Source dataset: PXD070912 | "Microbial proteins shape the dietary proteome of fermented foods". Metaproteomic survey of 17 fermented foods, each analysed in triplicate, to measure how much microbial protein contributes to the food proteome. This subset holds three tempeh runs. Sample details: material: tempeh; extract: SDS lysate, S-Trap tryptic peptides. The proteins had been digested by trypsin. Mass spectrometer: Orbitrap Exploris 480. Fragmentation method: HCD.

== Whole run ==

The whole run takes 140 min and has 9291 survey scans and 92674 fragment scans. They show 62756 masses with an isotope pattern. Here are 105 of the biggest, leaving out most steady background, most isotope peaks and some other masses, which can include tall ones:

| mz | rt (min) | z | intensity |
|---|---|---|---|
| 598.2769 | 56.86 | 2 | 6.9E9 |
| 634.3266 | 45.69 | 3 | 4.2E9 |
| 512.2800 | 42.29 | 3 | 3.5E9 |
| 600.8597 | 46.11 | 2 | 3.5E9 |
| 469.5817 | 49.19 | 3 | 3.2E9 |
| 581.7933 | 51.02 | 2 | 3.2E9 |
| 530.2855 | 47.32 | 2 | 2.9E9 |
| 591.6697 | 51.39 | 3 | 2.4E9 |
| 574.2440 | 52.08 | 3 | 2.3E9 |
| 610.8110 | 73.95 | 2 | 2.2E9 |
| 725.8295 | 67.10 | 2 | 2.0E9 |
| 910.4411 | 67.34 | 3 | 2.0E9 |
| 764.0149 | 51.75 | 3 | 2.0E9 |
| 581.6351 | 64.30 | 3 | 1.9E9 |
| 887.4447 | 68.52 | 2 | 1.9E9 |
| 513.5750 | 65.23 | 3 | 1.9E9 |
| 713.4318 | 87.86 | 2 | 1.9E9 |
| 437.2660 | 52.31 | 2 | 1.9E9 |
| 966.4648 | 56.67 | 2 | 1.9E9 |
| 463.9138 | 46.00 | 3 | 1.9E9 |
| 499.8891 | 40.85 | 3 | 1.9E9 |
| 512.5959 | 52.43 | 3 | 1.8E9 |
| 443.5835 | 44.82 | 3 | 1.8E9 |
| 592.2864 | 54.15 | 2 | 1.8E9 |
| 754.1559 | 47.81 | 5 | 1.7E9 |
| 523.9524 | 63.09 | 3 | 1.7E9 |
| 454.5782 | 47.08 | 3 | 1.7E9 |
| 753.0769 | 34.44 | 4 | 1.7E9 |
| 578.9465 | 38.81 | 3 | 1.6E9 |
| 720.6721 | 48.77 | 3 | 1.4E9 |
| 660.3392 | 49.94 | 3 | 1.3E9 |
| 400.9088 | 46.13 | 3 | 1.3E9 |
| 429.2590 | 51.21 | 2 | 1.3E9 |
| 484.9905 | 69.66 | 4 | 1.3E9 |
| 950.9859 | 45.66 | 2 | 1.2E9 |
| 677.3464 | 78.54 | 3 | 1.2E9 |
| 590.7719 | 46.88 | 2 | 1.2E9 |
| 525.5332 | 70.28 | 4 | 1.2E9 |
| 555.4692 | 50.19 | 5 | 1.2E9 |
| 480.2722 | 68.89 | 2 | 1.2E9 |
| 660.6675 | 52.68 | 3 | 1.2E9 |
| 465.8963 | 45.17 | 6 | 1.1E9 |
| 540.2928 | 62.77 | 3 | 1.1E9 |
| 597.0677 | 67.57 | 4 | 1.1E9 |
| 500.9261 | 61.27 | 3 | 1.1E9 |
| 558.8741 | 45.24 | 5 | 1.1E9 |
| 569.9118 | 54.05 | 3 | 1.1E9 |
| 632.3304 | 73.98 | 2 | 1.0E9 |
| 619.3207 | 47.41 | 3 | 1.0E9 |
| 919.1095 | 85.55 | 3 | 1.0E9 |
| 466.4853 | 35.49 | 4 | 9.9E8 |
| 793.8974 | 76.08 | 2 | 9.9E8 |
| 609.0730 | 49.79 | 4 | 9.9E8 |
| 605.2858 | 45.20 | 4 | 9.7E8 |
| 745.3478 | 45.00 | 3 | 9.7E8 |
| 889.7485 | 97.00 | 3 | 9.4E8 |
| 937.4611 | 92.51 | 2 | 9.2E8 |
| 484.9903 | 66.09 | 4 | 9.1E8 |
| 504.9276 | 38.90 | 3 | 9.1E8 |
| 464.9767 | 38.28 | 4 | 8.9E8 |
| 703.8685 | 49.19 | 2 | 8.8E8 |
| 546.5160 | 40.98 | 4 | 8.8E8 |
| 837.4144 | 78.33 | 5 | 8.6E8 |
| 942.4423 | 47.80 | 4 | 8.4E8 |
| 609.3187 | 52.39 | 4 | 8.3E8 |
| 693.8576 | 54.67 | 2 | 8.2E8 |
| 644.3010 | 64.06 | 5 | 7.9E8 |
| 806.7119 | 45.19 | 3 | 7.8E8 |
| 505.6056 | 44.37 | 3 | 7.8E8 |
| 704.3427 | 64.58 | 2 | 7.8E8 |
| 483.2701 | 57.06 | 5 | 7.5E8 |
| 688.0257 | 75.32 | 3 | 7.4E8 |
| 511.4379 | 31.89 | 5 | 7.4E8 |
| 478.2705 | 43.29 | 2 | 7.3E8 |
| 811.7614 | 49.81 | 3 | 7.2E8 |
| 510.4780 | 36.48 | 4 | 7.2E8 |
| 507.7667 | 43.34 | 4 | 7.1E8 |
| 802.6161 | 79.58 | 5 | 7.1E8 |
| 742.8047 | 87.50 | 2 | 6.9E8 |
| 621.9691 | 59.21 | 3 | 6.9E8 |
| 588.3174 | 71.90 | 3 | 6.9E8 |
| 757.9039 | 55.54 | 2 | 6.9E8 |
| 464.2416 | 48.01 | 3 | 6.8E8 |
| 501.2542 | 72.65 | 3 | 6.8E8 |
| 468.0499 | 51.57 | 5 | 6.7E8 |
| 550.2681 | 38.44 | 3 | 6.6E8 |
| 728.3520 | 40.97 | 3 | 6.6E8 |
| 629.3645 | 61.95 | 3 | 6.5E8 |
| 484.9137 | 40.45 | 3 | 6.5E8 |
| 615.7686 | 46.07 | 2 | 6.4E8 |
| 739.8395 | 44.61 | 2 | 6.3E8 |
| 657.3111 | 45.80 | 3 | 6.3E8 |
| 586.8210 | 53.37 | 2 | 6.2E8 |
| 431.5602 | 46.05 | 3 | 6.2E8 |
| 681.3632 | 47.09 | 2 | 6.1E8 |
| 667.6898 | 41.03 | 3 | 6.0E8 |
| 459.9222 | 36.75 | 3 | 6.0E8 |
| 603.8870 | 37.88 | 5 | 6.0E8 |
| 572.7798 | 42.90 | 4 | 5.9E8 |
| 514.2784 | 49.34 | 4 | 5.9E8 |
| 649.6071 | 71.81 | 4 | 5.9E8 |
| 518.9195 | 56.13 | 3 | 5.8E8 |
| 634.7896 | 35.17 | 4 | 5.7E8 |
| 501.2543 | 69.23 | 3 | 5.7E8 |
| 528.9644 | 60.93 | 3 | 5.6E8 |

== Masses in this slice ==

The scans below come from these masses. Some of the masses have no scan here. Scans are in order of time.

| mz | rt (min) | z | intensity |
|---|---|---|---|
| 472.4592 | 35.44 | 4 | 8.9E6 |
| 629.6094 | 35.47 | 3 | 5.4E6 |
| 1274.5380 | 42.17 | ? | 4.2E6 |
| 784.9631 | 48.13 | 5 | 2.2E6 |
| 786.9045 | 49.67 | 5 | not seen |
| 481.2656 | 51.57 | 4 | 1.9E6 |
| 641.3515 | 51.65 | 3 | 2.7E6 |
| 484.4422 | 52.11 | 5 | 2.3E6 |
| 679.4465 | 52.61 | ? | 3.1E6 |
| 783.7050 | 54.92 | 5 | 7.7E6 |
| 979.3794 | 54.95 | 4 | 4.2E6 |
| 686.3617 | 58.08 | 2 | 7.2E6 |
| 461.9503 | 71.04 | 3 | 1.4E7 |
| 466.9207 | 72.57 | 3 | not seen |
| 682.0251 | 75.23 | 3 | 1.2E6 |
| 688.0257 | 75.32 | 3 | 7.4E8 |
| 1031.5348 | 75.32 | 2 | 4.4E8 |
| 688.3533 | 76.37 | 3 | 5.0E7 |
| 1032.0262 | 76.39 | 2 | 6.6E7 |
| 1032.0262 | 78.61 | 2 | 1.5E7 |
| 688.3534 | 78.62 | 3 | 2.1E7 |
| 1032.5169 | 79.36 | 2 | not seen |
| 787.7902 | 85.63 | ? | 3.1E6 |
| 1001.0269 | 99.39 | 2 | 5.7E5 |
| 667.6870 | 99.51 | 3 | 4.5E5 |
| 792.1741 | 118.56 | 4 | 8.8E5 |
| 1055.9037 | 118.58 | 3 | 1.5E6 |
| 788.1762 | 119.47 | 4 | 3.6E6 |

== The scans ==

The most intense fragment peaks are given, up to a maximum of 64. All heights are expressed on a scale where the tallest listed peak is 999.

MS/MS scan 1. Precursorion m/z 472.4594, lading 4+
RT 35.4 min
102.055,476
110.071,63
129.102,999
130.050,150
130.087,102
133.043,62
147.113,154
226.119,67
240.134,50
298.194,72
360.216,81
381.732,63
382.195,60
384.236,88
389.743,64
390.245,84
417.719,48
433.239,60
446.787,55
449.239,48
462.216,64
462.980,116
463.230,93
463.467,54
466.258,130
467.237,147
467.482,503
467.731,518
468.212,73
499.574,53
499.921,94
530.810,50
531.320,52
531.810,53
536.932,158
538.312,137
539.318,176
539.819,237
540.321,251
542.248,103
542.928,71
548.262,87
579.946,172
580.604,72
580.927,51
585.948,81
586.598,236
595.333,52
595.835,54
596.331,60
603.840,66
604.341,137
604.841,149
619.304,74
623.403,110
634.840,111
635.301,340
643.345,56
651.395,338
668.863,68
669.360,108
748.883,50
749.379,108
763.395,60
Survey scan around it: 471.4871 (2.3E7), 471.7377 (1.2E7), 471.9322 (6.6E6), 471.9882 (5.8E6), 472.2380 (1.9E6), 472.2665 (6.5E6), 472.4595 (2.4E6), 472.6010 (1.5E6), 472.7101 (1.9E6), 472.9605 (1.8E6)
Putative peptide: [Acetyl]-SDEEHHFESKADAGASK
Match probability: 85%
Other possibilities: something unlisted, 15%
Peak identities: a(1) (102.055) | Imm-H (110.071) | y(1)-H2O (129.102) | b(1) (130.050) | y(1)-NH3 (130.087) | y(1) (147.113) | y(9)++ (417.719) | y(5) (433.239) | y(13)+++ (462.216) | y(6) (548.262) | y(16)+++ (586.598) | y(7) (619.304)
Probably co-isolated: NRLPGLKGETSNK, charge 3, m/z 471.93; its peaks: b(3) (384.236) | b(5) (538.312) | y(6) (635.301) | b(6) (651.395) | y(7) (763.395)

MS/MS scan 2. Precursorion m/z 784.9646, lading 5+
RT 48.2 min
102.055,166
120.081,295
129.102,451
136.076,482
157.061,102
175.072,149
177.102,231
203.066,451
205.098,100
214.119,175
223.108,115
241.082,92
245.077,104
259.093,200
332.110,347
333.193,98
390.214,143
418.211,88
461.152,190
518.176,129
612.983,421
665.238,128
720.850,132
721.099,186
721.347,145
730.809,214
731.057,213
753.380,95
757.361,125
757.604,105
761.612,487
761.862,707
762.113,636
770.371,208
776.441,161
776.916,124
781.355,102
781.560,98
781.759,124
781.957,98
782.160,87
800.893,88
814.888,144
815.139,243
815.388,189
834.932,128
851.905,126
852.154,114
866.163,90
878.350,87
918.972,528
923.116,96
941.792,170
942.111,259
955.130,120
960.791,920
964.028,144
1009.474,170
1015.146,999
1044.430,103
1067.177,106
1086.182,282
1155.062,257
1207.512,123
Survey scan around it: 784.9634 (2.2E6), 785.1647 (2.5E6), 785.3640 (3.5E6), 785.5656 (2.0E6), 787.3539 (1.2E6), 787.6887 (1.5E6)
Putative peptide: SDEEGFGGVYGGNQSKPEMDPAYDKTQGSEVKEKEK
Match probability: 90%
Peak identities: Imm-E (102.055) | Imm-F (120.081) | y(1)-H2O (129.102) | Imm-Y (136.076) | a(2) (175.072) | internal-GF-CO (177.102) | b(2) (203.066) | internal-GF (205.098) | internal-GGV (214.119) | internal-EE-H2O (241.082) | internal-DE (245.077) | internal-EE (259.093) | b(3) (332.110) | b(4) (461.152) | b(5) (518.176) | y(16)+++ (612.983) | b(6) (665.238) | y(13)++ (753.380) | y(20)+++ (770.371) | parent-H2O^5 (781.355) | parent-NH3^5 (781.560) | parent-NH3^5 iso1 (781.759) | parent-NH3^5 iso2 (781.957) | parent-NH3^5 iso3 (782.160) | y(14)++ (834.932) | b(9) (878.350) | y(16)++ (918.972) | y(25)+++ (941.792) | y(26)+++ (960.791) | y(27)+++ (1015.146) | y(29)+++ (1067.177) | y(30)+++ (1086.182) | y(20)++ (1155.062)

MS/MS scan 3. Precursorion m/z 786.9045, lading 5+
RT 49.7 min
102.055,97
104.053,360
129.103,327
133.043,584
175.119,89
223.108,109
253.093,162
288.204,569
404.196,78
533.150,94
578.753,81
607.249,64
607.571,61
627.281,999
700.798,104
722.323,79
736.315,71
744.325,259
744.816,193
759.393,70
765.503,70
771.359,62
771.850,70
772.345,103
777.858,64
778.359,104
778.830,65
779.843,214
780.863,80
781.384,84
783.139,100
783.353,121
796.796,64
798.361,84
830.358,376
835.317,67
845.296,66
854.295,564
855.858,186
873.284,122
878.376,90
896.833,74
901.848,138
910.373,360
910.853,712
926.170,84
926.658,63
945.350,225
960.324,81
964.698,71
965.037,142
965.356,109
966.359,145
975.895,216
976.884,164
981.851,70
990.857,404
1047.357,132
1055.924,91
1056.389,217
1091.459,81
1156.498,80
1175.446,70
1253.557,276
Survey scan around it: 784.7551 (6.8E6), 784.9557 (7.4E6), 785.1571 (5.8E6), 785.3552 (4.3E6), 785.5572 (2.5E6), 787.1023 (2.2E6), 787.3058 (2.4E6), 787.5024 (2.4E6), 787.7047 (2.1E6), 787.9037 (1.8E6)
Putative peptide: DHSSSDDESSKPC[Carbamidomethyl]C[Carbamidomethyl]DLC[Carbamidomethyl]MC[Carbamidomethyl]TASM[Oxidation]PPQC[Carbamidomethyl]HC[Carbamidomethyl]ADIR
Match probability: 99%
Peak identities: Imm-E (102.055) | Imm-M (104.053) | Imm-C(cam) (133.043) | y(1) (175.119) | b(2) (253.093) | y(2) (288.204) | internal-PC[Carbamidomethyl]C[Carbamidomethyl]D (533.150) | y(9)++ (578.753) | y(15)+++ (607.249) | b(16)+++ (607.571) | y(10)++ (627.281) | y(11)++ (700.798) | y(12)++ (744.325) | y(6) (771.359) | y(13)++ (779.843) | b(14)++ (796.796) | y(14)-CH4SO++ (798.361) | y(14)++ (830.358) | b(15)-H2O++ (845.296) | b(15)++ (854.295) | b(8) (873.284) | y(15)-CH4SO++ (878.376) | b(16)-H2O++ (901.848) | y(15)++ (910.373) | b(16)++ (910.853) | b(9) (960.324) | y(16)++ (975.895) | b(17)-H2O++ (981.851) | b(17)++ (990.857) | b(10) (1047.357) | y(17)++ (1055.924) | b(18)++ (1056.389) | y(9) (1156.498) | b(11) (1175.446) | y(10) (1253.557)

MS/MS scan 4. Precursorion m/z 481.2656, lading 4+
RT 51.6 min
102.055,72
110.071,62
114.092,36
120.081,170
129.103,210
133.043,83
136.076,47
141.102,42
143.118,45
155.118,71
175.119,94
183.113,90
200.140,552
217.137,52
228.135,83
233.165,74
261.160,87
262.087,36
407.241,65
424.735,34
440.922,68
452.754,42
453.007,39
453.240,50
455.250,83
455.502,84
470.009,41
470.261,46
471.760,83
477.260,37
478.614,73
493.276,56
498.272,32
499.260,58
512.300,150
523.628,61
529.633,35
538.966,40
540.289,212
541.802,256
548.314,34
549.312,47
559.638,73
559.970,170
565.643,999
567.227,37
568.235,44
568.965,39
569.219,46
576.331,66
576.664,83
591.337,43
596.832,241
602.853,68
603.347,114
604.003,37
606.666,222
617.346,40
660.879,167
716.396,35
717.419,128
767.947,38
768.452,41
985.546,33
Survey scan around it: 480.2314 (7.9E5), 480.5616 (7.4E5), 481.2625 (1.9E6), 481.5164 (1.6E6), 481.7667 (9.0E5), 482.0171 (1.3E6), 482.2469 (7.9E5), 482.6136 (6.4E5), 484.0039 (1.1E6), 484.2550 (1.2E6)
Putative peptide: NIC[Carbamidomethyl]TLKLHENIARPSR
Match probability: 99%
Peak identities: Imm-E (102.055) | Imm-H (110.071) | Imm-C(cam) (133.043) | y(1) (175.119) | a(2) (200.140) | b(2) (228.135) | internal-C[Carbamidomethyl]T (262.087) | y(7)++ (407.241) | y(11)+++ (440.922) | y(15)++++ (452.754) | y(15)++++ iso1 (453.007) | y(8)++ (471.760) | y(12)+++ (478.614) | y(13)+++ (512.300) | y(9)++ (540.289) | y(14)+++ (565.643) | y(10)++ (596.832) | y(11)++ (660.879) | y(12)++ (717.419) | y(13)++ (767.947) | y(13)++ iso1 (768.452)

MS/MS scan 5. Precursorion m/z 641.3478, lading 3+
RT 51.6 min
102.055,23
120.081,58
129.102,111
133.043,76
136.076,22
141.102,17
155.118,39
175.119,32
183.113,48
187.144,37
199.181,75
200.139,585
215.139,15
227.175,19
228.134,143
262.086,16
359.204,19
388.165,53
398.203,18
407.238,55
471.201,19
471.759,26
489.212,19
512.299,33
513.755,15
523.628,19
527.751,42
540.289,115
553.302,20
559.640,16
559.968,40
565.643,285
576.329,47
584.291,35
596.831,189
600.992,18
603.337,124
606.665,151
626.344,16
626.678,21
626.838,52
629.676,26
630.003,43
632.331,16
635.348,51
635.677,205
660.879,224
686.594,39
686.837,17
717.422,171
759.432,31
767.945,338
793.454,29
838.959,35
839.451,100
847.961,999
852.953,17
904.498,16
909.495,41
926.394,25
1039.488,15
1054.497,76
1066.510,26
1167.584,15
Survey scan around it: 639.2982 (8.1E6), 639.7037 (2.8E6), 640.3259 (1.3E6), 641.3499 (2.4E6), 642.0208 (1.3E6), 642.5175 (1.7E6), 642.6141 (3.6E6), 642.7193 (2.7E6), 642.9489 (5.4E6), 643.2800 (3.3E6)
The same neutral mass as scan 4, at another charge and at about the same time. Recurring here: that scan's y(8)++, y(9)++, y(10)++, y(11)++, y(12)++, y(13)++, y(13)+++ and y(14)+++.
Putative peptide: NIC[Carbamidomethyl]TLKLHENIARPSR
Match probability: 99%
Peak identities: Imm-E (102.055) | Imm-C(cam) (133.043) | y(1) (175.119) | internal-TL-CO (187.144) | a(2) (200.139) | internal-TL (215.139) | b(2) (228.134) | internal-C[Carbamidomethyl]T (262.086) | y(3) (359.204) | b(3) (388.165) | y(7)++ (407.238) | b(4)-H2O (471.201) | y(8)++ (471.759) | b(4) (489.212) | y(13)+++ (512.299) | y(9)++ (540.289) | y(14)+++ (565.643) | b(5)-H2O (584.291) | y(10)++ (596.831) | y(15)+++ (603.337) | parent-H2O+++ (635.348) | parent-NH3+++ (635.677) | y(11)++ (660.879) | y(12)++ (717.422) | y(13)-NH3++ (759.432) | y(13)++ (767.945) | y(14)-H2O++ (838.959) | y(14)-NH3++ (839.451) | y(14)++ (847.961) | y(15)++ (904.498)

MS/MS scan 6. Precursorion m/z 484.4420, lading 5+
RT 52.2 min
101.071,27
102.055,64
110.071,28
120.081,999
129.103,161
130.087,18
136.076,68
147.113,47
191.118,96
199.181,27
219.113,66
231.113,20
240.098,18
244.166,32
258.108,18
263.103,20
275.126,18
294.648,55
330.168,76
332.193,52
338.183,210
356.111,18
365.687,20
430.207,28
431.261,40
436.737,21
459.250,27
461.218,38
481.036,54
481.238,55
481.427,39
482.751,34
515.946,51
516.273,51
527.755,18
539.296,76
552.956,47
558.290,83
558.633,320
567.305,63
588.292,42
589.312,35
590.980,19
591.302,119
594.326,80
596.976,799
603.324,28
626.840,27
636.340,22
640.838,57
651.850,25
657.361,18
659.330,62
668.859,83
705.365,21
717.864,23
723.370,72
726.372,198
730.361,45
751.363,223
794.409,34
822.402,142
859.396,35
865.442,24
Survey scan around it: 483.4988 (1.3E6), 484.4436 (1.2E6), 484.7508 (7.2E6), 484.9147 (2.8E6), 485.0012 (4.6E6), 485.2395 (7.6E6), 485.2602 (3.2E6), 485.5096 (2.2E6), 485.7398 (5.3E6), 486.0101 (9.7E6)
Putative peptide: KTDESEHFVWKDDIKVPC[Carbamidomethyl]GK
Match probability: 60%
Other possibilities: something unlisted, 40%
Peak identities: Imm-E (102.055) | Imm-H (110.071) | Imm-F (120.081) | y(1)-H2O (129.103) | y(1)-NH3 (130.087) | y(1) (147.113) | y(4)++ (231.113) | internal-WKD (430.207) | y(4) (461.218) | parent-NH3^5 (481.036) | parent-NH3^5 iso1 (481.238) | y(9)++ (516.273) | y(18)+++ (730.361)
Probably co-isolated: HHLAEAAEYVGQK, charge 3, m/z 484.91; its peaks: b(2) (275.126) | y(3) (332.193) | y(4) (431.261) | b(4) (459.250) | b(5) (588.292) | y(5) (594.326) | b(6) (659.330) | y(6) (723.370) | y(7) (794.409) | y(8) (865.442)

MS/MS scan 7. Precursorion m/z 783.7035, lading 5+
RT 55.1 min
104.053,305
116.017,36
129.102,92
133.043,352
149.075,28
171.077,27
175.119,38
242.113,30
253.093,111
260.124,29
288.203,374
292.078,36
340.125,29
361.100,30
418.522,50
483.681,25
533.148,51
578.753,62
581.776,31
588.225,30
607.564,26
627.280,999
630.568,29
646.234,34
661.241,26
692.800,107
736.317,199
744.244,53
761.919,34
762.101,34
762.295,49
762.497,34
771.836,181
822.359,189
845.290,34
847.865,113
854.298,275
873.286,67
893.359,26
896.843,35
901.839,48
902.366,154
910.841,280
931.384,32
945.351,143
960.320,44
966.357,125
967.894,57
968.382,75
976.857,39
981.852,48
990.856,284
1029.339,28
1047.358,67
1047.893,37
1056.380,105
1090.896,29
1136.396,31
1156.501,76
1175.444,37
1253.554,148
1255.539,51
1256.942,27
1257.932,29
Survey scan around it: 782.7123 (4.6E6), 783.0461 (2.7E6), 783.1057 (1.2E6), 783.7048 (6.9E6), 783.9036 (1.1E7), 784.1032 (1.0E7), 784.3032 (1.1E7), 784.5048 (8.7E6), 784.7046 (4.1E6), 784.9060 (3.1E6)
Compared with scan 3, this peptide measures about 16.01 Da lighter. Shared peaks include scan 3's b(17)++, b(18)++, y(1), y(2), y(9), y(9)++, y(10) and y(10)++. Shifted by that mass, divided by the ion's charge: scan 3's y(11)++ to 692.800, y(12)++ to 736.317, y(13)++ to 771.836, y(14)++ to 822.359, y(15)++ to 902.366.
Putative peptide: DHSSSDDESSKPC[Carbamidomethyl]C[Carbamidomethyl]DLC[Carbamidomethyl]MC[Carbamidomethyl]TASMPPQC[Carbamidomethyl]HC[Carbamidomethyl]ADIR
Match probability: 99%
Peak identities: Imm-M (104.053) | Imm-C(cam) (133.043) | y(1) (175.119) | internal-TAS-H2O (242.113) | b(2) (253.093) | internal-TAS (260.124) | y(2) (288.203) | internal-C[Carbamidomethyl]M (292.078) | b(3) (340.125) | y(10)+++ (418.522) | internal-PC[Carbamidomethyl]C[Carbamidomethyl]D (533.148) | y(9)++ (578.753) | b(11)++ (588.225) | b(16)+++ (607.564) | y(10)++ (627.280) | internal-PC[Carbamidomethyl]C[Carbamidomethyl]DL (646.234) | y(11)++ (692.800) | y(12)++ (736.317) | b(7) (744.244) | y(13)++ (771.836) | y(14)++ (822.359) | b(15)-H2O++ (845.290) | b(15)++ (854.298) | b(8) (873.286) | b(16)-H2O++ (901.839) | y(15)++ (902.366) | b(16)++ (910.841) | y(7) (931.384) | b(9) (960.320) | y(16)++ (967.894) | b(17)-H2O++ (981.852) | b(17)++ (990.856) | b(10)-H2O (1029.339) | b(10) (1047.358) | b(18)++ (1056.380) | b(19)++ (1136.396) | y(9) (1156.501) | b(11) (1175.444) | y(10) (1253.554) | b(22)-H2O++ (1256.942)

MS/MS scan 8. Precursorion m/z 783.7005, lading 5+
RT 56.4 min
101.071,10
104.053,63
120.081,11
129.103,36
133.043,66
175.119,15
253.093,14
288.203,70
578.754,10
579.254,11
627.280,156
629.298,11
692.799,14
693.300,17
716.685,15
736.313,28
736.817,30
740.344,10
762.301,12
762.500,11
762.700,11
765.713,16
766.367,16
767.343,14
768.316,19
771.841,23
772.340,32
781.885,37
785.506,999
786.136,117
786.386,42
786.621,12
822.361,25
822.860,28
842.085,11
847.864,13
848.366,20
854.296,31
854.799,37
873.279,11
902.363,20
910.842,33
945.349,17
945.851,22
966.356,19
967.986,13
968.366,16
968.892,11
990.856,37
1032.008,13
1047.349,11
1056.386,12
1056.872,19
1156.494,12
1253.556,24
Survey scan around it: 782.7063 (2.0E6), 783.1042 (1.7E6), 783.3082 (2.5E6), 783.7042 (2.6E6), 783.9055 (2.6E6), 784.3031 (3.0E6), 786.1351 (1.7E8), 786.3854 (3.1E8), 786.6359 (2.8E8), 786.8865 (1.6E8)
The same precursor as scan 7. The peaks in common include scan 7's y(9)++, y(10), y(10)++, y(11)++, y(12)++, y(13)++, y(14)++ and y(15)++.
Putative peptide: DHSSSDDESSKPC[Carbamidomethyl]C[Carbamidomethyl]DLC[Carbamidomethyl]MC[Carbamidomethyl]TASMPPQC[Carbamidomethyl]HC[Carbamidomethyl]ADIR
Match probability: 90%
Peak identities: Imm-Q (101.071) | Imm-M (104.053) | Imm-C(cam) (133.043) | y(1) (175.119) | b(2) (253.093) | y(2) (288.203) | y(9)++ (578.754) | y(9)++ iso1 (579.254) | y(10)++ (627.280) | y(11)++ (692.799) | y(11)++ iso1 (693.300) | y(12)++ (736.313) | y(12)++ iso1 (736.817) | y(13)++ (771.841) | y(13)++ iso1 (772.340) | y(14)++ (822.361) | y(14)++ iso1 (822.860) | b(15)++ (854.296) | b(15)++ iso1 (854.799) | b(8) (873.279) | y(15)++ (902.363) | b(16)++ (910.842) | b(17)++ (990.856) | b(10) (1047.349) | b(18)++ (1056.386) | y(9) (1156.494) | y(10) (1253.556)

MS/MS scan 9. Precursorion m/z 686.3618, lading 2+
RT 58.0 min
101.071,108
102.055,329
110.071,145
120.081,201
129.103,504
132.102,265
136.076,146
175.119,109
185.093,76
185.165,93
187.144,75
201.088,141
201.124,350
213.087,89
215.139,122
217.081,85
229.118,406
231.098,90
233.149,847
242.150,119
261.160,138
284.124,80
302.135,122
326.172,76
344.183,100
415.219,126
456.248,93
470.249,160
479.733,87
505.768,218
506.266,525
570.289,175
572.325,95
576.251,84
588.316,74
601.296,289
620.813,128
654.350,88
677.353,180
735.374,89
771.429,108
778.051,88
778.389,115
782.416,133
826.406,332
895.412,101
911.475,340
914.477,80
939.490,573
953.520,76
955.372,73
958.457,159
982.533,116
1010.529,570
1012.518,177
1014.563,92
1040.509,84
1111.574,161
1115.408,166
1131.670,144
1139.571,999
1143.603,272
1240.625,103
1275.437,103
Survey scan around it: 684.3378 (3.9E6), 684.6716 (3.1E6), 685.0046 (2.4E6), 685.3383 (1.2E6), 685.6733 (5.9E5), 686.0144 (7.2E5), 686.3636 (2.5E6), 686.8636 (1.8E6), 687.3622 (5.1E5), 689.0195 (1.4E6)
Putative peptide: VEESRPGAIAETL
Match probability: 99%
Peak identities: Imm-E (102.055) | y(1) (132.102) | internal-AE (201.088) | a(2) (201.124) | internal-ET-H2O (213.087) | y(2)-H2O (215.139) | internal-ES (217.081) | b(2) (229.118) | internal-ET (231.098) | y(2) (233.149) | internal-GAI (242.150) | internal-AET-H2O (284.124) | internal-AET (302.135) | y(3)-H2O (344.183) | y(4)-H2O (415.219) | b(9)++ (470.249) | b(10)++ (505.768) | b(11)++ (570.289) | b(5) (601.296) | b(12)++ (620.813) | parent-H2O++ (677.353) | y(8) (771.429) | b(8) (826.406) | b(9) (939.490) | a(10) (982.533) | b(10) (1010.529) | y(10) (1014.563) | a(11) (1111.574) | b(11) (1139.571) | y(11) (1143.603) | b(12) (1240.625)

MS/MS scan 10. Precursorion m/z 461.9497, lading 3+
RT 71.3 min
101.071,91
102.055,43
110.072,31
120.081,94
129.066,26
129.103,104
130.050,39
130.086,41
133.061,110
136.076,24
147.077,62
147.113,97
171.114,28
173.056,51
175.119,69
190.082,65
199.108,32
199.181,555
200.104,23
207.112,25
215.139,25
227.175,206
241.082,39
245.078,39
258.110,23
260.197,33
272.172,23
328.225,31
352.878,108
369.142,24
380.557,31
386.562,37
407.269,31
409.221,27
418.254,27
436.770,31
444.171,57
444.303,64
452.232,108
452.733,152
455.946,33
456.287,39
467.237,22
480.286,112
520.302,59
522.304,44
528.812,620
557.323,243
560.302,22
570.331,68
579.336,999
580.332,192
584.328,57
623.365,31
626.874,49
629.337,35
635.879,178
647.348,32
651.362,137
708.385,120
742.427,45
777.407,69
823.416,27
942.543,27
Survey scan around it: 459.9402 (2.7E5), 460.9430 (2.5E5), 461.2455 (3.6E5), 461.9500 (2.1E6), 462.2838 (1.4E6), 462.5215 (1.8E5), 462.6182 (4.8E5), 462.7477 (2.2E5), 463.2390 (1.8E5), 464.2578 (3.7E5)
Putative peptide: LITPSILSDRLR
Match probability: 99%
Peak identities: internal-TP-CO (171.114) | y(1) (175.119) | internal-TP (199.108) | a(2) (199.181) | internal-IT (215.139) | b(2) (227.175) | b(3) (328.225) | y(9)+++ (352.878) | y(10)+++ (386.562) | b(4)-H2O (407.269) | y(7)++ (436.770) | y(3) (444.303) | parent-H2O+++ (455.946) | y(8)++ (480.286) | y(9)-NH3++ (520.302) | y(9)++ (528.812) | y(10)-H2O++ (570.331) | y(10)++ (579.336) | y(11)-H2O++ (626.874) | y(5)-NH3 (629.337) | y(11)++ (635.879) | y(6)-NH3 (742.427) | y(8)-NH3 (942.543)

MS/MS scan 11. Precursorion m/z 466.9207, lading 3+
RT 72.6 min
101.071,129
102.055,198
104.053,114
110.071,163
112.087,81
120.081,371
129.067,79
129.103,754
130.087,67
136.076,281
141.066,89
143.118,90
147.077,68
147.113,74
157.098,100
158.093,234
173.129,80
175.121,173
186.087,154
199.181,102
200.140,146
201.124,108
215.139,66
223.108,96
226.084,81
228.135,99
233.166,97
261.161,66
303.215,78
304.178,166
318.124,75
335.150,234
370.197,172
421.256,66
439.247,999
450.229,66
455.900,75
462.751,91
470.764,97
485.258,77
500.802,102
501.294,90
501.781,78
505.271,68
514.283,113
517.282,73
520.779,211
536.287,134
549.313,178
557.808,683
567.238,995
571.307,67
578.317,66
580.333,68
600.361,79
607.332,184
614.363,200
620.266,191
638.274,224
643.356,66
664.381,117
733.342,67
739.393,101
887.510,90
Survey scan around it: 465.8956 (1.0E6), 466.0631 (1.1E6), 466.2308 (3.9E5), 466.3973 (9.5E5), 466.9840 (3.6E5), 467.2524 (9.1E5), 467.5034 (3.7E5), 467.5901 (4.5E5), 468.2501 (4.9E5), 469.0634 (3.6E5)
Putative peptide: NAVSSYIKDVFR
Match probability: 99%
Peak identities: Imm-R-NH3 (112.087) | Imm-F (120.081) | Imm-Y (136.076) | a(2) (158.093) | y(1) (175.121) | b(2) (186.087) | y(2)-H2O (304.178) | y(3) (421.256) | y(7)++ (470.764) | y(8)-H2O++ (505.271) | y(8)++ (514.283) | y(4) (536.287) | y(9)++ (557.808) | y(10)++ (607.332) | y(5) (664.381)

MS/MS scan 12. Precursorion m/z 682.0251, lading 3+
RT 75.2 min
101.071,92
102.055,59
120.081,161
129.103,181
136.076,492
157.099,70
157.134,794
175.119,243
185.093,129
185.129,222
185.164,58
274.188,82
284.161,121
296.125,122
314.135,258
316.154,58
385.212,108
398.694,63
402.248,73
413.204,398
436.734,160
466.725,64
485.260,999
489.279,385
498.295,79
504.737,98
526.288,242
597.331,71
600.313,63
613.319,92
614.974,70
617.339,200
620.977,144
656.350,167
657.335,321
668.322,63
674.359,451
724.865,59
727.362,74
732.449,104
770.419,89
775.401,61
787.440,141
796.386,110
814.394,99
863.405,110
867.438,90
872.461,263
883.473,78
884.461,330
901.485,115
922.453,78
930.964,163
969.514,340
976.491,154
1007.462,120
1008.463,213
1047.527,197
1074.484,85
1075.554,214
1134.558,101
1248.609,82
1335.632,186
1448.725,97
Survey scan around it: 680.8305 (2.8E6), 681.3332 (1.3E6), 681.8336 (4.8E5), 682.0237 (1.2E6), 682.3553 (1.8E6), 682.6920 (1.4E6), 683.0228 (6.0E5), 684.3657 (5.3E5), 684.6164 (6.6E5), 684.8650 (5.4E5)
Putative peptide: AIPSEVLS[Dehydrated]NSYNLGQSQVR
Match probability: 45%
Other possibilities: AIPS[Dehydrated]EVLSNSYNLGQSQVR, 20%; AIPSEVLSNS[Dehydrated]YNLGQSQVR, 10%; AIPSE[Dehydrated]VLSNSYNLGQSQVR, 10%; something unlisted, 15%
Peak identities (top candidate): Imm-Q (101.071) | Imm-E (102.055) | Imm-Y (136.076) | internal-PS-CO (157.099) | a(2) (157.134) | y(1) (175.119) | internal-PS (185.093) | b(2) (185.129) | y(2) (274.188) | internal-PSE-H2O (296.125) | internal-PSE (314.135) | internal-SEV (316.154) | y(3) (402.248) | internal-PSEV (413.204) | y(4) (489.279) | internal-PSEVL (526.288) | b(6) (597.331) | y(5)-NH3 (600.313) | y(5) (617.339) | y(6)-H2O (656.350) | y(6)-NH3 (657.335) | y(6) (674.359) | y(7)-NH3 (770.419) | y(7) (787.440) | y(8)-H2O (883.473) | y(8)-NH3 (884.461) | y(8) (901.485) | y(9)-NH3 (1047.527) | y(10)-NH3 (1134.558) | y(11)-NH3 (1248.609)

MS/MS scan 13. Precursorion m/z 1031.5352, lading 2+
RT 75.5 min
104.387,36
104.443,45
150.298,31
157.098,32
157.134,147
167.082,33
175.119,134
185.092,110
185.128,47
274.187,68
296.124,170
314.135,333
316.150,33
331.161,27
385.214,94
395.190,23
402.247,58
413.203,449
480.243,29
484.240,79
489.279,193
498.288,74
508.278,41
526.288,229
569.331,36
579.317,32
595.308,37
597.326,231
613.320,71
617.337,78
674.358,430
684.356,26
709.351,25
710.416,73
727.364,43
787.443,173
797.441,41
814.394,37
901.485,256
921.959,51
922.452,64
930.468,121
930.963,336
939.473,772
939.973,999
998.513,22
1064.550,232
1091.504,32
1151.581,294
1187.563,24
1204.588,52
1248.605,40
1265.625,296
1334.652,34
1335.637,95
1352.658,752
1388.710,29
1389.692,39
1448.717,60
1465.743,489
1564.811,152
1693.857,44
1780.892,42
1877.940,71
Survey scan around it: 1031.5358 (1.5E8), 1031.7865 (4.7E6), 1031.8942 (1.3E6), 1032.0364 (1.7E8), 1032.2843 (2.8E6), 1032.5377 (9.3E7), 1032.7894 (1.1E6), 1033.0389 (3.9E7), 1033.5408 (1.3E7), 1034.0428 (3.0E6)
Putative peptide: AIPSEVLSNSYNLGQSQVR
Match probability: 99%
Peak identities: internal-PS-CO (157.098) | a(2) (157.134) | internal-PS-H2O (167.082) | y(1) (175.119) | internal-PS (185.092) | b(2) (185.128) | y(2) (274.187) | internal-PSE-H2O (296.124) | internal-PSE (314.135) | internal-SEV (316.150) | y(3) (402.247) | internal-PSEV (413.203) | b(5)-H2O (480.243) | y(4) (489.279) | internal-PSEVL (526.288) | a(6) (569.331) | b(6)-H2O (579.317) | b(6) (597.326) | internal-PSEVLS (613.320) | y(5) (617.337) | y(6) (674.358) | b(7) (710.416) | y(7) (787.443) | b(8) (797.441) | y(8) (901.485) | y(17)-H2O++ (930.468) | y(17)-NH3++ (930.963) | y(17)++ (939.473) | y(17)++ iso1 (939.973) | b(10) (998.513) | y(9) (1064.550) | y(10) (1151.581) | y(11)-NH3 (1248.605) | y(11) (1265.625) | y(12)-H2O (1334.652) | y(12)-NH3 (1335.637) | y(12) (1352.658) | b(13) (1388.710) | y(13)-NH3 (1448.717) | y(13) (1465.743) | y(14) (1564.811) | y(15) (1693.857) | y(16) (1780.892) | y(17) (1877.940)

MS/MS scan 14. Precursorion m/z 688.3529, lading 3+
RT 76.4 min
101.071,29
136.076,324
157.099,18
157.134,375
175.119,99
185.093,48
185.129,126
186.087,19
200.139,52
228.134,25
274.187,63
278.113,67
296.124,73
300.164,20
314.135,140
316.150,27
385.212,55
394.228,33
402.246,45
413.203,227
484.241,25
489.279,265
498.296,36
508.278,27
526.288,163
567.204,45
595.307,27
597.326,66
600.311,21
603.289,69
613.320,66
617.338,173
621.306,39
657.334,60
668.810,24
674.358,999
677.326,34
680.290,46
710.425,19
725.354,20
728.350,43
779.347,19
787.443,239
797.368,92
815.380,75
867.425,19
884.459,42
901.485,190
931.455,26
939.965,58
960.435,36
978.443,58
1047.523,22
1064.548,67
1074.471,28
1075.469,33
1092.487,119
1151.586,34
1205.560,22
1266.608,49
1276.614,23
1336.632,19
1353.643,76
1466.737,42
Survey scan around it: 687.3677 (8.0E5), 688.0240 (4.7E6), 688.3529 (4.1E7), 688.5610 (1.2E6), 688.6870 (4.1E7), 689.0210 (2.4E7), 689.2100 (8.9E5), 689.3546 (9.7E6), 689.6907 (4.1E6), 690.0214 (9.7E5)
Relative to scan 13, this peptide measures about 0.98 Da heavier. Recurring here: scan 13's y(3), y(4), y(5), y(6), y(7), y(8), y(9) and y(10). Moved by the same mass, divided by the ion's charge: that scan's y(11) to 1266.608, y(12) to 1353.643, y(13) to 1466.737, y(17)++ to 939.965.
Putative peptide: AIPSEVLSN[Deamidated]SYNLGQSQVR
Match probability: 98%
Peak identities: Imm-Q (101.071) | Imm-Y (136.076) | a(2) (157.134) | y(1) (175.119) | internal-PS (185.093) | b(2) (185.129) | internal-GQ (186.087) | internal-NL-CO (200.139) | internal-NL (228.134) | y(2) (274.187) | internal-YN (278.113) | internal-PSE-H2O (296.124) | y(5)-H2O++ (300.164) | internal-PSE (314.135) | internal-SEV (316.150) | y(7)++ (394.228) | y(3) (402.246) | internal-PSEV (413.203) | y(4) (489.279) | internal-PSEVL (526.288) | b(6) (597.326) | y(5)-NH3 (600.311) | internal-PSEVLS (613.320) | y(5) (617.338) | y(6)-NH3 (657.334) | y(12)-NH3++ (668.810) | y(6) (674.358) | y(12)++ (677.326) | y(13)-NH3++ (725.354) | y(7) (787.443) | y(8)-NH3 (884.459) | y(8) (901.485) | y(17)-NH3++ (931.455) | y(17)++ (939.965) | y(9)-NH3 (1047.523) | y(9) (1064.548) | y(10) (1151.586) | y(11) (1266.608) | b(12) (1276.614) | y(12) (1353.643) | y(13) (1466.737)

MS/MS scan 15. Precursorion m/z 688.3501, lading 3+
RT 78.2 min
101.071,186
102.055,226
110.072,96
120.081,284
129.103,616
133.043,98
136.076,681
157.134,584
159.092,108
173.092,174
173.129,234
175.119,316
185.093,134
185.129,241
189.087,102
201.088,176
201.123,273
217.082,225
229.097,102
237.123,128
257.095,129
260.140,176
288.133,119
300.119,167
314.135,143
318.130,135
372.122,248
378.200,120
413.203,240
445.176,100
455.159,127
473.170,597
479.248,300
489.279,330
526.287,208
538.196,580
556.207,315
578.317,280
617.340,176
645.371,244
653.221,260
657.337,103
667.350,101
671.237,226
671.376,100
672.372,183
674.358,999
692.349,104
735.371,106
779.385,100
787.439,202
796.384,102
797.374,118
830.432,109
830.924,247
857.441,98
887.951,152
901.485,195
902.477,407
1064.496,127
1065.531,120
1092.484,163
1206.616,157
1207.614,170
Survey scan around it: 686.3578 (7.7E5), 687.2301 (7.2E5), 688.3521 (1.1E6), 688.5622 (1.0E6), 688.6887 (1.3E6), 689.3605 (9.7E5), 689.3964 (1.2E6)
Same precursor as scan 14, but 2 min later. A modification may sit on another residue here, which would move the fragments between the two sites. Recurring here: scan 14's b(2), y(1), y(4), y(5), y(6) and y(7).
Putative peptide: AIPSEVLSNSYN[Deamidated]LGQSQVR
Match probability: 85%
Other possibilities: something unlisted, 15%
Peak identities: Imm-Q (101.071) | Imm-E (102.055) | Imm-Y (136.076) | a(2) (157.134) | y(1) (175.119) | b(2) (185.129) | internal-PSE (314.135) | internal-PSEV (413.203) | y(4) (489.279) | internal-PSEVL (526.287) | y(5) (617.340) | y(6)-NH3 (657.337) | y(6) (674.358) | y(7) (787.439) | y(8) (902.477) | y(9) (1065.531)

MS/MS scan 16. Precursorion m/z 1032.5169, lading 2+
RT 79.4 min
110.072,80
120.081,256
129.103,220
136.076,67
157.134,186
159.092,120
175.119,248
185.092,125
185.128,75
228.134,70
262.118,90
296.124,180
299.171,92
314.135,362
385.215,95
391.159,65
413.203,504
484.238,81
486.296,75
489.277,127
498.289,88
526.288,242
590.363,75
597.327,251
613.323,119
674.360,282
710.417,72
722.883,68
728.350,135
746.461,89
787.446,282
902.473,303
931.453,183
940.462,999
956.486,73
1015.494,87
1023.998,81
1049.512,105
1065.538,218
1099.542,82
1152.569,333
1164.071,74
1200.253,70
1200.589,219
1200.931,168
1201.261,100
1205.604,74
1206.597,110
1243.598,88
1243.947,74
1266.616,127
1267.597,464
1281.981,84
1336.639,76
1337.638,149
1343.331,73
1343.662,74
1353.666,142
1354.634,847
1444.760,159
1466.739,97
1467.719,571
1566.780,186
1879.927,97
Relative to scan 14, the neutral mass is about 0.98 Da heavier. The peaks in common include that scan's b(2), b(6), y(1), y(4), y(6) and y(7). Moved by the same mass: scan 14's y(8) to 902.473, y(9) to 1065.538, y(10) to 1152.569, y(11) to 1267.597, y(12) to 1354.634.
Putative peptide: AIPSEVLSN[Deamidated]SYN[Deamidated]LGQSQVR
Match probability: 98%
Peak identities: Imm-Y (136.076) | a(2) (157.134) | y(1) (175.119) | internal-PS (185.092) | b(2) (185.128) | internal-QV (228.134) | internal-PSE-H2O (296.124) | internal-LGQ (299.171) | internal-PSE (314.135) | y(3)-NH3 (385.215) | internal-PSEV (413.203) | y(4) (489.277) | internal-PSEVL (526.288) | b(6) (597.327) | internal-PSEVLS (613.323) | y(6) (674.360) | b(7) (710.417) | y(7) (787.446) | y(8) (902.473) | y(17)-H2O++ (931.453) | y(17)++ (940.462) | parent-NH3++ (1023.998) | y(9) (1065.538) | y(10) (1152.569) | y(11) (1267.597) | y(12) (1354.634) | y(13) (1467.719) | y(14) (1566.780) | y(17) (1879.927)

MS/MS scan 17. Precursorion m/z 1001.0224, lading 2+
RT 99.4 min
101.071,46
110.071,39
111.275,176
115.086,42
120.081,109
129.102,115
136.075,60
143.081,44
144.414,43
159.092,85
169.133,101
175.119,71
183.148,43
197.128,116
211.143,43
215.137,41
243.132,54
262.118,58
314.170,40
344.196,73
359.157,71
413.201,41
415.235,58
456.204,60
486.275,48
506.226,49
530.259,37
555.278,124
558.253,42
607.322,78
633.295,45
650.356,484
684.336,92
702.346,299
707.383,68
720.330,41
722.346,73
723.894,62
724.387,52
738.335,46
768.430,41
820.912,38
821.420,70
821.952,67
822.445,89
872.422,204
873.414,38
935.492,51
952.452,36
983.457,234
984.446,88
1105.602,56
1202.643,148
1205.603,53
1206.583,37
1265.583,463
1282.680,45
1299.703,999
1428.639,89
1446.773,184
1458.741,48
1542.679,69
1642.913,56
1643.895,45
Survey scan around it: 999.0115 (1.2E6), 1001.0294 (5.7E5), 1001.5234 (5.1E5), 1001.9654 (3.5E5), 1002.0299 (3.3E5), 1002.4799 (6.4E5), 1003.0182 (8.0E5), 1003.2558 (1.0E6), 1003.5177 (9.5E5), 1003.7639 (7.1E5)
Putative peptide: AATDPVFPPGIIDAYGIQR
Match probability: 99%
Peak identities: Imm-Q (101.071) | a(2) (115.086) | Imm-F (120.081) | Imm-Y (136.075) | b(2) (143.081) | internal-PV-CO (169.133) | y(1) (175.119) | internal-PV (197.128) | internal-PVF (344.196) | b(4) (359.157) | internal-TDPV (413.201) | b(5) (456.204) | b(6) (555.278) | y(12)++ (650.356) | b(7)-H2O (684.336) | b(7) (702.346) | y(6) (707.383) | y(13)++ (723.894) | y(15)++ (821.952) | y(8) (935.492) | y(10) (1105.602) | y(11) (1202.643) | y(12)-NH3 (1282.680) | y(12) (1299.703) | y(13) (1446.773) | y(15) (1642.913)

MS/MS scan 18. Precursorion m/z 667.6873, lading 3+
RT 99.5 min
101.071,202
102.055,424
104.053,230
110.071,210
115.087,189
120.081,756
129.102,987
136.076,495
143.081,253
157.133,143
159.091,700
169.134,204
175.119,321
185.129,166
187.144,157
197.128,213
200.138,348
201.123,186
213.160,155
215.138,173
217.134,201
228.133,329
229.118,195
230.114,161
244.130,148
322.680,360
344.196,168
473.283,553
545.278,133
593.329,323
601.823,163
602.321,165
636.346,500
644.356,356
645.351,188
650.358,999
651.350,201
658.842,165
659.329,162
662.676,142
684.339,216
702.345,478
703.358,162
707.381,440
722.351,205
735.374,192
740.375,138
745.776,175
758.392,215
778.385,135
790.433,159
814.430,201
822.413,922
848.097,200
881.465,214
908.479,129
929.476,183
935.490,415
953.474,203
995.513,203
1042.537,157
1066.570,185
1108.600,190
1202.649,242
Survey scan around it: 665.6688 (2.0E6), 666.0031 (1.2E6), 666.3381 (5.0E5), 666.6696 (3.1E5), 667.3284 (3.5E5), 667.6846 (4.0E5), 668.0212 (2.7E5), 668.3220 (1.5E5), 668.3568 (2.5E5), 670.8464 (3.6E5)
The same neutral mass as scan 17, in a different charge state and at about the same time. The peaks in common include scan 17's b(2), b(7), y(1), y(6), y(8), y(11) and y(12)++.
Putative peptide: AATDPVFPPGIIDAYGIQR
Match probability: 99%
Peak identities: Imm-Q (101.071) | a(2) (115.087) | Imm-F (120.081) | Imm-Y (136.076) | b(2) (143.081) | internal-PV-CO (169.134) | y(1) (175.119) | internal-PV (197.128) | internal-ID-CO (201.123) | internal-ID (229.118) | b(3) (244.130) | internal-PVF (344.196) | y(4) (473.283) | internal-PPGIID (593.329) | y(11)++ (601.823) | y(11)++ iso1 (602.321) | y(5) (636.346) | y(12)++ (650.358) | b(7)-H2O (684.339) | b(7) (702.345) | y(6) (707.381) | y(7) (822.413) | y(8) (935.490) | b(10) (953.474) | b(11) (1066.570) | y(11) (1202.649)

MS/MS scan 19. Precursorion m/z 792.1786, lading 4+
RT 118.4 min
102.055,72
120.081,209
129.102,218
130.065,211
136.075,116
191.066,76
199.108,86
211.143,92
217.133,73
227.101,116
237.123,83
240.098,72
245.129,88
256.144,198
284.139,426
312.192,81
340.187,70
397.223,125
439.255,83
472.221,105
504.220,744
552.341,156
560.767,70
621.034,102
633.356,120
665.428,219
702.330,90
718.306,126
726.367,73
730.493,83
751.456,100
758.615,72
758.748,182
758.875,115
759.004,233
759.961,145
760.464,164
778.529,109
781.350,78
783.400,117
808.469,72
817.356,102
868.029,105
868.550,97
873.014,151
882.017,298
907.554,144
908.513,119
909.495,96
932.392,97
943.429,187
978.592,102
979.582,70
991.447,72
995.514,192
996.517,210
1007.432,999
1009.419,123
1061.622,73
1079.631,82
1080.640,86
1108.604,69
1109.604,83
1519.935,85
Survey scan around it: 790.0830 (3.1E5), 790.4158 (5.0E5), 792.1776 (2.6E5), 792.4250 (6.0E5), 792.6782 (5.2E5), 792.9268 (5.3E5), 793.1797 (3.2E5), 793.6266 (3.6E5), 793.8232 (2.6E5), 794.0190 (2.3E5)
Putative peptide: IPIEVLLEATKPTLPFPWLPETDM[Oxidation]KVDG
Match probability: 90%
Peak identities: Imm-E (102.055) | Imm-F (120.081) | y(2) (191.066) | internal-PT (199.108) | b(2) (211.143) | internal-PF-CO (217.133) | internal-PE (227.101) | internal-PF (245.129) | internal-PW-CO (256.144) | internal-PW (284.139) | internal-PTL (312.192) | internal-PIE (340.187) | internal-PWL (397.223) | internal-PIEV (439.255) | y(9)-CH4SO++ (472.221) | y(9)++ (504.220) | b(5) (552.341) | y(10)++ (560.767) | b(6) (665.428) | y(12)++ (702.330) | internal-PETDM[Oxidation]K (718.306) | b(14)-NH3++ (751.456) | b(14)++ (759.961) | b(14)++ iso1 (760.464) | y(7) (781.350) | b(16)-H2O++ (873.014) | b(16)++ (882.017) | b(8) (907.554) | b(9) (978.592) | y(9) (1007.432) | b(10)-H2O (1061.622) | b(10) (1079.631) | b(10) iso1 (1080.640)

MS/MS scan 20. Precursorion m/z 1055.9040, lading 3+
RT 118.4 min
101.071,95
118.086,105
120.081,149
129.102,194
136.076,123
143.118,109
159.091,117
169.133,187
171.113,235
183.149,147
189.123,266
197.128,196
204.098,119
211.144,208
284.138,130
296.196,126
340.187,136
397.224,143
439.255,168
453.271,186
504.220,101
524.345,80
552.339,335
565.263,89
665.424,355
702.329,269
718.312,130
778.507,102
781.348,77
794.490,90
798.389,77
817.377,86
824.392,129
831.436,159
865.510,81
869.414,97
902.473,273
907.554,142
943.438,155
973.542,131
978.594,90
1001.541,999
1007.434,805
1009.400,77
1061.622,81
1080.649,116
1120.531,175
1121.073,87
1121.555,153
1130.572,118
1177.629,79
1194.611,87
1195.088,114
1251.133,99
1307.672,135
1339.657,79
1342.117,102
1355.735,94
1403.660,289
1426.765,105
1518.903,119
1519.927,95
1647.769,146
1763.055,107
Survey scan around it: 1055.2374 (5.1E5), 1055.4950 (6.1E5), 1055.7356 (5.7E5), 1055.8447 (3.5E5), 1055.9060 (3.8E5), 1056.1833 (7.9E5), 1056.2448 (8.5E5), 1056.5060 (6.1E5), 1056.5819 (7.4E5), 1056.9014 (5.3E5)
Same neutral mass as scan 19, in a different charge state and at about the same time. Recurring here: scan 19's b(5), b(6), b(8), b(9), y(7), y(9), y(9)++ and y(12)++.
Putative peptide: IPIEVLLEATKPTLPFPWLPETDM[Oxidation]KVDG
Match probability: 90%
Peak identities: Imm-F (120.081) | Imm-W (159.091) | a(2) (183.149) | b(2) (211.144) | internal-PW (284.138) | internal-PIE (340.187) | internal-PWL (397.224) | internal-PIEV (439.255) | b(4) (453.271) | y(9)++ (504.220) | a(5) (524.345) | b(5) (552.339) | y(5) (565.263) | b(6) (665.424) | y(12)++ (702.329) | internal-PETDM[Oxidation]K (718.312) | b(7) (778.507) | y(7) (781.348) | y(14)++ (824.392) | b(8) (907.554) | y(9)-CH4SO (943.438) | b(9) (978.594) | y(9) (1007.434) | b(10)-H2O (1061.622) | y(10) (1120.531) | y(20)-H2O++ (1121.073) | y(20)-NH3++ (1121.555) | y(21)++ (1194.611) | y(22)++ (1251.133) | y(23)++ (1307.672) | y(12)-CH4SO (1339.657) | y(12) (1403.660) | b(14) (1518.903) | y(14) (1647.769) | b(16) (1763.055)

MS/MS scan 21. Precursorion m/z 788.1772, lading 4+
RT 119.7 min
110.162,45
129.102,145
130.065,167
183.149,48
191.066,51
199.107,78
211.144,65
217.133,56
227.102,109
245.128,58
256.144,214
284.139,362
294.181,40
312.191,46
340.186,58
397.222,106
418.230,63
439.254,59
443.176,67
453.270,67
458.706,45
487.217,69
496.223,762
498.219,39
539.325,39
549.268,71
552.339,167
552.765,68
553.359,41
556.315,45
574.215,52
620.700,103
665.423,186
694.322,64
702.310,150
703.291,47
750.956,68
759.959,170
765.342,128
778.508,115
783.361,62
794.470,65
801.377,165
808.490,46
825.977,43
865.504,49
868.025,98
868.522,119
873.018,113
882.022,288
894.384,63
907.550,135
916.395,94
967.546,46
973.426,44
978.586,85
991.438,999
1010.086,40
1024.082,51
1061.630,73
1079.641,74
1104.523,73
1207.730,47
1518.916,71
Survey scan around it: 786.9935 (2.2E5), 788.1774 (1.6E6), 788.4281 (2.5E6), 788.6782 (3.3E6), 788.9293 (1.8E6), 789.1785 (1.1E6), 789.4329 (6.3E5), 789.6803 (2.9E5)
Against scan 19, the neutral mass is about 16.01 Da lighter. Shared peaks include that scan's b(5), b(6), b(8), b(9), b(10), b(14)++, b(16)++ and y(2). Shifted by that mass, divided by the ion's charge: scan 19's y(7) to 765.342, y(9) to 991.438, y(9)++ to 496.223, y(10)++ to 552.765.
Putative peptide: IPIEVLLEATKPTLPFPWLPETDMKVDG
Match probability: 98%
Peak identities: a(2) (183.149) | y(2) (191.066) | internal-PT (199.107) | b(2) (211.144) | internal-PF-CO (217.133) | internal-PE (227.102) | internal-PF (245.128) | internal-PW-CO (256.144) | internal-PW (284.139) | internal-PTL-H2O (294.181) | internal-PTL (312.191) | internal-PIE (340.186) | internal-PWL (397.222) | y(4) (418.230) | internal-PIEV (439.254) | internal-PETD (443.176) | b(4) (453.270) | y(9)-H2O++ (487.217) | y(9)++ (496.223) | y(5) (549.268) | b(5) (552.339) | y(10)++ (552.765) | internal-PTLPF (556.315) | internal-PETDM (574.215) | b(6) (665.423) | internal-PETDMK (702.310) | b(14)-H2O++ (750.956) | b(14)++ (759.959) | y(7) (765.342) | b(7) (778.508) | b(15)++ (808.490) | b(16)-H2O++ (873.018) | b(16)++ (882.022) | y(8) (894.384) | b(8) (907.550) | y(9)-H2O (973.426) | b(9) (978.586) | y(9) (991.438) | b(10)-H2O (1061.630) | b(10) (1079.641) | y(10) (1104.523) | b(11) (1207.730) | b(14) (1518.916)

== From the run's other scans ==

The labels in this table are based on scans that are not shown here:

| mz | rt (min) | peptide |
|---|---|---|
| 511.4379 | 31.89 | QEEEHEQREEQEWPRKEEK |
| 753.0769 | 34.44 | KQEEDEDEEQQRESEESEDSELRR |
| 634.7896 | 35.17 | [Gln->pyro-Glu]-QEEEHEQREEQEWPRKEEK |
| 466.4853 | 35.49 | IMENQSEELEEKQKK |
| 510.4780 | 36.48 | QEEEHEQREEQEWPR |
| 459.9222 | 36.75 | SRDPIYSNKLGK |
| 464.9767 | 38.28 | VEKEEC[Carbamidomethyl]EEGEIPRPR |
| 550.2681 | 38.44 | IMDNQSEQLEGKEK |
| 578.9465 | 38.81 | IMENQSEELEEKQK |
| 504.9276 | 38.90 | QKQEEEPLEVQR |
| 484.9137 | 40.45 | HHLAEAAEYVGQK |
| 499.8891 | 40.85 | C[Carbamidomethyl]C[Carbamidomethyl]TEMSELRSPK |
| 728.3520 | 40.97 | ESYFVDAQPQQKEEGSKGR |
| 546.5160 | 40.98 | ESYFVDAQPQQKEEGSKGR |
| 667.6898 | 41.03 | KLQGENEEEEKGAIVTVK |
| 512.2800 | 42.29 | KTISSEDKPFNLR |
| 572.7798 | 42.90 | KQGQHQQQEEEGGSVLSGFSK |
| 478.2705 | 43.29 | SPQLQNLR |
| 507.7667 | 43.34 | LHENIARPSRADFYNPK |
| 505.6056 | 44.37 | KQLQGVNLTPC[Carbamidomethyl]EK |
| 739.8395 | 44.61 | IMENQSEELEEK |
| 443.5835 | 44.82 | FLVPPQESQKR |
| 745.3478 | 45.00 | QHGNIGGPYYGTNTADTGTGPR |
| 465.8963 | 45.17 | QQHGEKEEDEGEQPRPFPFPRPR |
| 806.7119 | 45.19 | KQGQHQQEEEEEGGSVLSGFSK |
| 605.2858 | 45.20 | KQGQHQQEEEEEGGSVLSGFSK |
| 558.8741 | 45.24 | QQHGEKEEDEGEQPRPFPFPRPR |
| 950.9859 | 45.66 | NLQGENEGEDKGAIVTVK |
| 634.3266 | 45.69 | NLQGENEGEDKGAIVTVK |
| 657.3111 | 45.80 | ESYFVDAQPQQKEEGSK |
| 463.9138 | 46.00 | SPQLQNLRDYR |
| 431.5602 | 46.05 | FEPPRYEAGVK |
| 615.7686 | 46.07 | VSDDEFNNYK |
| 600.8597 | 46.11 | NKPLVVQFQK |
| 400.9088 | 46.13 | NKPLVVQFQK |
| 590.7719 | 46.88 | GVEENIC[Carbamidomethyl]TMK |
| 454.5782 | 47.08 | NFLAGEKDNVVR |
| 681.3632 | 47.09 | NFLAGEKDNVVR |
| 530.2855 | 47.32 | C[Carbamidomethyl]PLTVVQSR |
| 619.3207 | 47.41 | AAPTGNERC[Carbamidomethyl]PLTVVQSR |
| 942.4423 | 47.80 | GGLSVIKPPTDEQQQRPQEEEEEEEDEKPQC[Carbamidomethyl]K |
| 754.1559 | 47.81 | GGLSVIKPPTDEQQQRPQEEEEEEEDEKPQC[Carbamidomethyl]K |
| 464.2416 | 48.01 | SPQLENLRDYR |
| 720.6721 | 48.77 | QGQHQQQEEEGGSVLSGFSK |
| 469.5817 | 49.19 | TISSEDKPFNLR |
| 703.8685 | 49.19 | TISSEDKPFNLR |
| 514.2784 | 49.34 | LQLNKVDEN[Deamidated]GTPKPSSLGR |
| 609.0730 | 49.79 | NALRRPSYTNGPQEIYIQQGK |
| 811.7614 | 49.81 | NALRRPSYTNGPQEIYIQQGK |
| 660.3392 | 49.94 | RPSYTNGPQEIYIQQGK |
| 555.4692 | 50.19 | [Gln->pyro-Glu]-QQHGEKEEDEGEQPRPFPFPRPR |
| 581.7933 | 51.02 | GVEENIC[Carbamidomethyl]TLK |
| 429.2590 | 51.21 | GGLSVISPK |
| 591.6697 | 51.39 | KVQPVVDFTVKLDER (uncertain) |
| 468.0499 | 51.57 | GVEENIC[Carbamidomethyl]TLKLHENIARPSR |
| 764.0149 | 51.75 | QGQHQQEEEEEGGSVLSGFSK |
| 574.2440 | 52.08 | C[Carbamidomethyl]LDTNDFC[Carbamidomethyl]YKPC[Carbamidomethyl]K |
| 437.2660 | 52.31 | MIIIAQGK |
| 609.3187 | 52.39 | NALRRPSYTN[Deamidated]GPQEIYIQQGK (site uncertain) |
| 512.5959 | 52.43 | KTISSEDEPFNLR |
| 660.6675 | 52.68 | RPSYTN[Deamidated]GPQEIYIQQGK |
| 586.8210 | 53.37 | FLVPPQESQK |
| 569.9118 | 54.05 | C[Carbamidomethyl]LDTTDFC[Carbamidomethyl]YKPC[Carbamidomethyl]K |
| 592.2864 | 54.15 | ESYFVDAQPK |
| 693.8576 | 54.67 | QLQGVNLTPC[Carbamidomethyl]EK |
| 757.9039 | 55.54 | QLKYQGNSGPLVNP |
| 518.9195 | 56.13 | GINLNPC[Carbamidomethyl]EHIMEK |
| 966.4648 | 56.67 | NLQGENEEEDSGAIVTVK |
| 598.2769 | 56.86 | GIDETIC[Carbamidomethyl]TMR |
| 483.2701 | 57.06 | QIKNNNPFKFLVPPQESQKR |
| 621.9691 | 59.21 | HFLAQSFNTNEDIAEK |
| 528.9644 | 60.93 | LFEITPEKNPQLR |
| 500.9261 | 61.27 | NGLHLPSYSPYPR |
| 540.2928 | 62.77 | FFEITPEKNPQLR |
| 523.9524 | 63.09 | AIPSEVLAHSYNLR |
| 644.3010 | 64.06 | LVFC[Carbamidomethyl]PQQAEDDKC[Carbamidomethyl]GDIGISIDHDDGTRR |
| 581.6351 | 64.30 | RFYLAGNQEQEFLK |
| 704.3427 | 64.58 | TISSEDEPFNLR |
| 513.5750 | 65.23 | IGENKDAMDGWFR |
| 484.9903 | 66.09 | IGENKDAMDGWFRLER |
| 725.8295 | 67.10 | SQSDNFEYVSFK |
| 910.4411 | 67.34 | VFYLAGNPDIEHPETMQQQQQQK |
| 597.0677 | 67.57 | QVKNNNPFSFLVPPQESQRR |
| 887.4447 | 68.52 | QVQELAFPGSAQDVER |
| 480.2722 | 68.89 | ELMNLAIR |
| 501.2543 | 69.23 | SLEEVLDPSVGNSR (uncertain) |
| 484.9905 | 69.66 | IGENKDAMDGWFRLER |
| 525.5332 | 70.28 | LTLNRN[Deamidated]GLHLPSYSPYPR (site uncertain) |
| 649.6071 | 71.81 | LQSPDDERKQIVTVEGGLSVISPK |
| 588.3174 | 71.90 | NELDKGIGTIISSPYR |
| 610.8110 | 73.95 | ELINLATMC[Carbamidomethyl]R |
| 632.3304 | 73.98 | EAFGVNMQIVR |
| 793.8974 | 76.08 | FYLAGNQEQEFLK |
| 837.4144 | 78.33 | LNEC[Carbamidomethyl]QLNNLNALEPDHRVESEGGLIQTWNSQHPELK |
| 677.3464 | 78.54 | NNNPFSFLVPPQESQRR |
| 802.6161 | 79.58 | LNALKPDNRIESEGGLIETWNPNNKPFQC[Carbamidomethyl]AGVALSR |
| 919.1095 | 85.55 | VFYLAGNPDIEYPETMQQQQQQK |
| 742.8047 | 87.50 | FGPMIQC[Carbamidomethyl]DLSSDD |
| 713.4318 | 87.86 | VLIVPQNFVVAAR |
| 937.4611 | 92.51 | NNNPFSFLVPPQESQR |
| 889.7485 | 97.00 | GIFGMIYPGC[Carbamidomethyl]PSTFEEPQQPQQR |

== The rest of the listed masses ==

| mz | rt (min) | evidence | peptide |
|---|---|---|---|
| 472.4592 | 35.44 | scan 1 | [Acetyl]-SDEEHHFESKADAGASK |
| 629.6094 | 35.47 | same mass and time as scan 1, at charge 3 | [Acetyl]-SDEEHHFESKADAGASK |
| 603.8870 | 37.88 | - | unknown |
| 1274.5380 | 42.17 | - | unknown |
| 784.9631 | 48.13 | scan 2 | SDEEGFGGVYGGNQSKPEMDPAYDKTQGSEVKEKEK |
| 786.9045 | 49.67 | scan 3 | DHSSSDDESSKPC[Carbamidomethyl]C[Carbamidomethyl]DLC[Carbamidomethyl]MC[Carbamidomethyl]TASM[Oxidation]PPQC[Carbamidomethyl]HC[Carbamidomethyl]ADIR |
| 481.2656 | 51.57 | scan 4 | NIC[Carbamidomethyl]TLKLHENIARPSR |
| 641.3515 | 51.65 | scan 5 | NIC[Carbamidomethyl]TLKLHENIARPSR |
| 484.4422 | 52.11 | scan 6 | KTDESEHFVWKDDIKVPC[Carbamidomethyl]GK (uncertain) |
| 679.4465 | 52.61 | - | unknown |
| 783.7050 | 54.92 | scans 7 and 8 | DHSSSDDESSKPC[Carbamidomethyl]C[Carbamidomethyl]DLC[Carbamidomethyl]MC[Carbamidomethyl]TASMPPQC[Carbamidomethyl]HC[Carbamidomethyl]ADIR |
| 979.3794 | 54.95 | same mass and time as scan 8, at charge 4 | DHSSSDDESSKPC[Carbamidomethyl]C[Carbamidomethyl]DLC[Carbamidomethyl]MC[Carbamidomethyl]TASMPPQC[Carbamidomethyl]HC[Carbamidomethyl]ADIR |
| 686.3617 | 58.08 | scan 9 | VEESRPGAIAETL |
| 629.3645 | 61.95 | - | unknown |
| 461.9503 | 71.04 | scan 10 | LITPSILSDRLR |
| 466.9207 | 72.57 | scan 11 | NAVSSYIKDVFR |
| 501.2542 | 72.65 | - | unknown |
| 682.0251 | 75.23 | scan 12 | AIPSEVLS[Dehydrated]NSYNLGQSQVR (site uncertain) |
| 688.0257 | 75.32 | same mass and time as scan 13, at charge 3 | AIPSEVLSNSYNLGQSQVR |
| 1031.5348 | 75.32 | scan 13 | AIPSEVLSNSYNLGQSQVR |
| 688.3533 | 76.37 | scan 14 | AIPSEVLSN[Deamidated]SYNLGQSQVR |
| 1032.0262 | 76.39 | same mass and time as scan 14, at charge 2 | AIPSEVLSN[Deamidated]SYNLGQSQVR |
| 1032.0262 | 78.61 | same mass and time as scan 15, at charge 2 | AIPSEVLSNSYN[Deamidated]LGQSQVR |
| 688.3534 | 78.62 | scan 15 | AIPSEVLSNSYN[Deamidated]LGQSQVR |
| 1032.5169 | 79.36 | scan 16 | AIPSEVLSN[Deamidated]SYN[Deamidated]LGQSQVR |
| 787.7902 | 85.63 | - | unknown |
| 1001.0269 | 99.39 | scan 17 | AATDPVFPPGIIDAYGIQR |
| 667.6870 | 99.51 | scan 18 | AATDPVFPPGIIDAYGIQR |
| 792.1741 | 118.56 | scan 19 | IPIEVLLEATKPTLPFPWLPETDM[Oxidation]KVDG |
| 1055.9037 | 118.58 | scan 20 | IPIEVLLEATKPTLPFPWLPETDM[Oxidation]KVDG |
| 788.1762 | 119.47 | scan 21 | IPIEVLLEATKPTLPFPWLPETDMKVDG |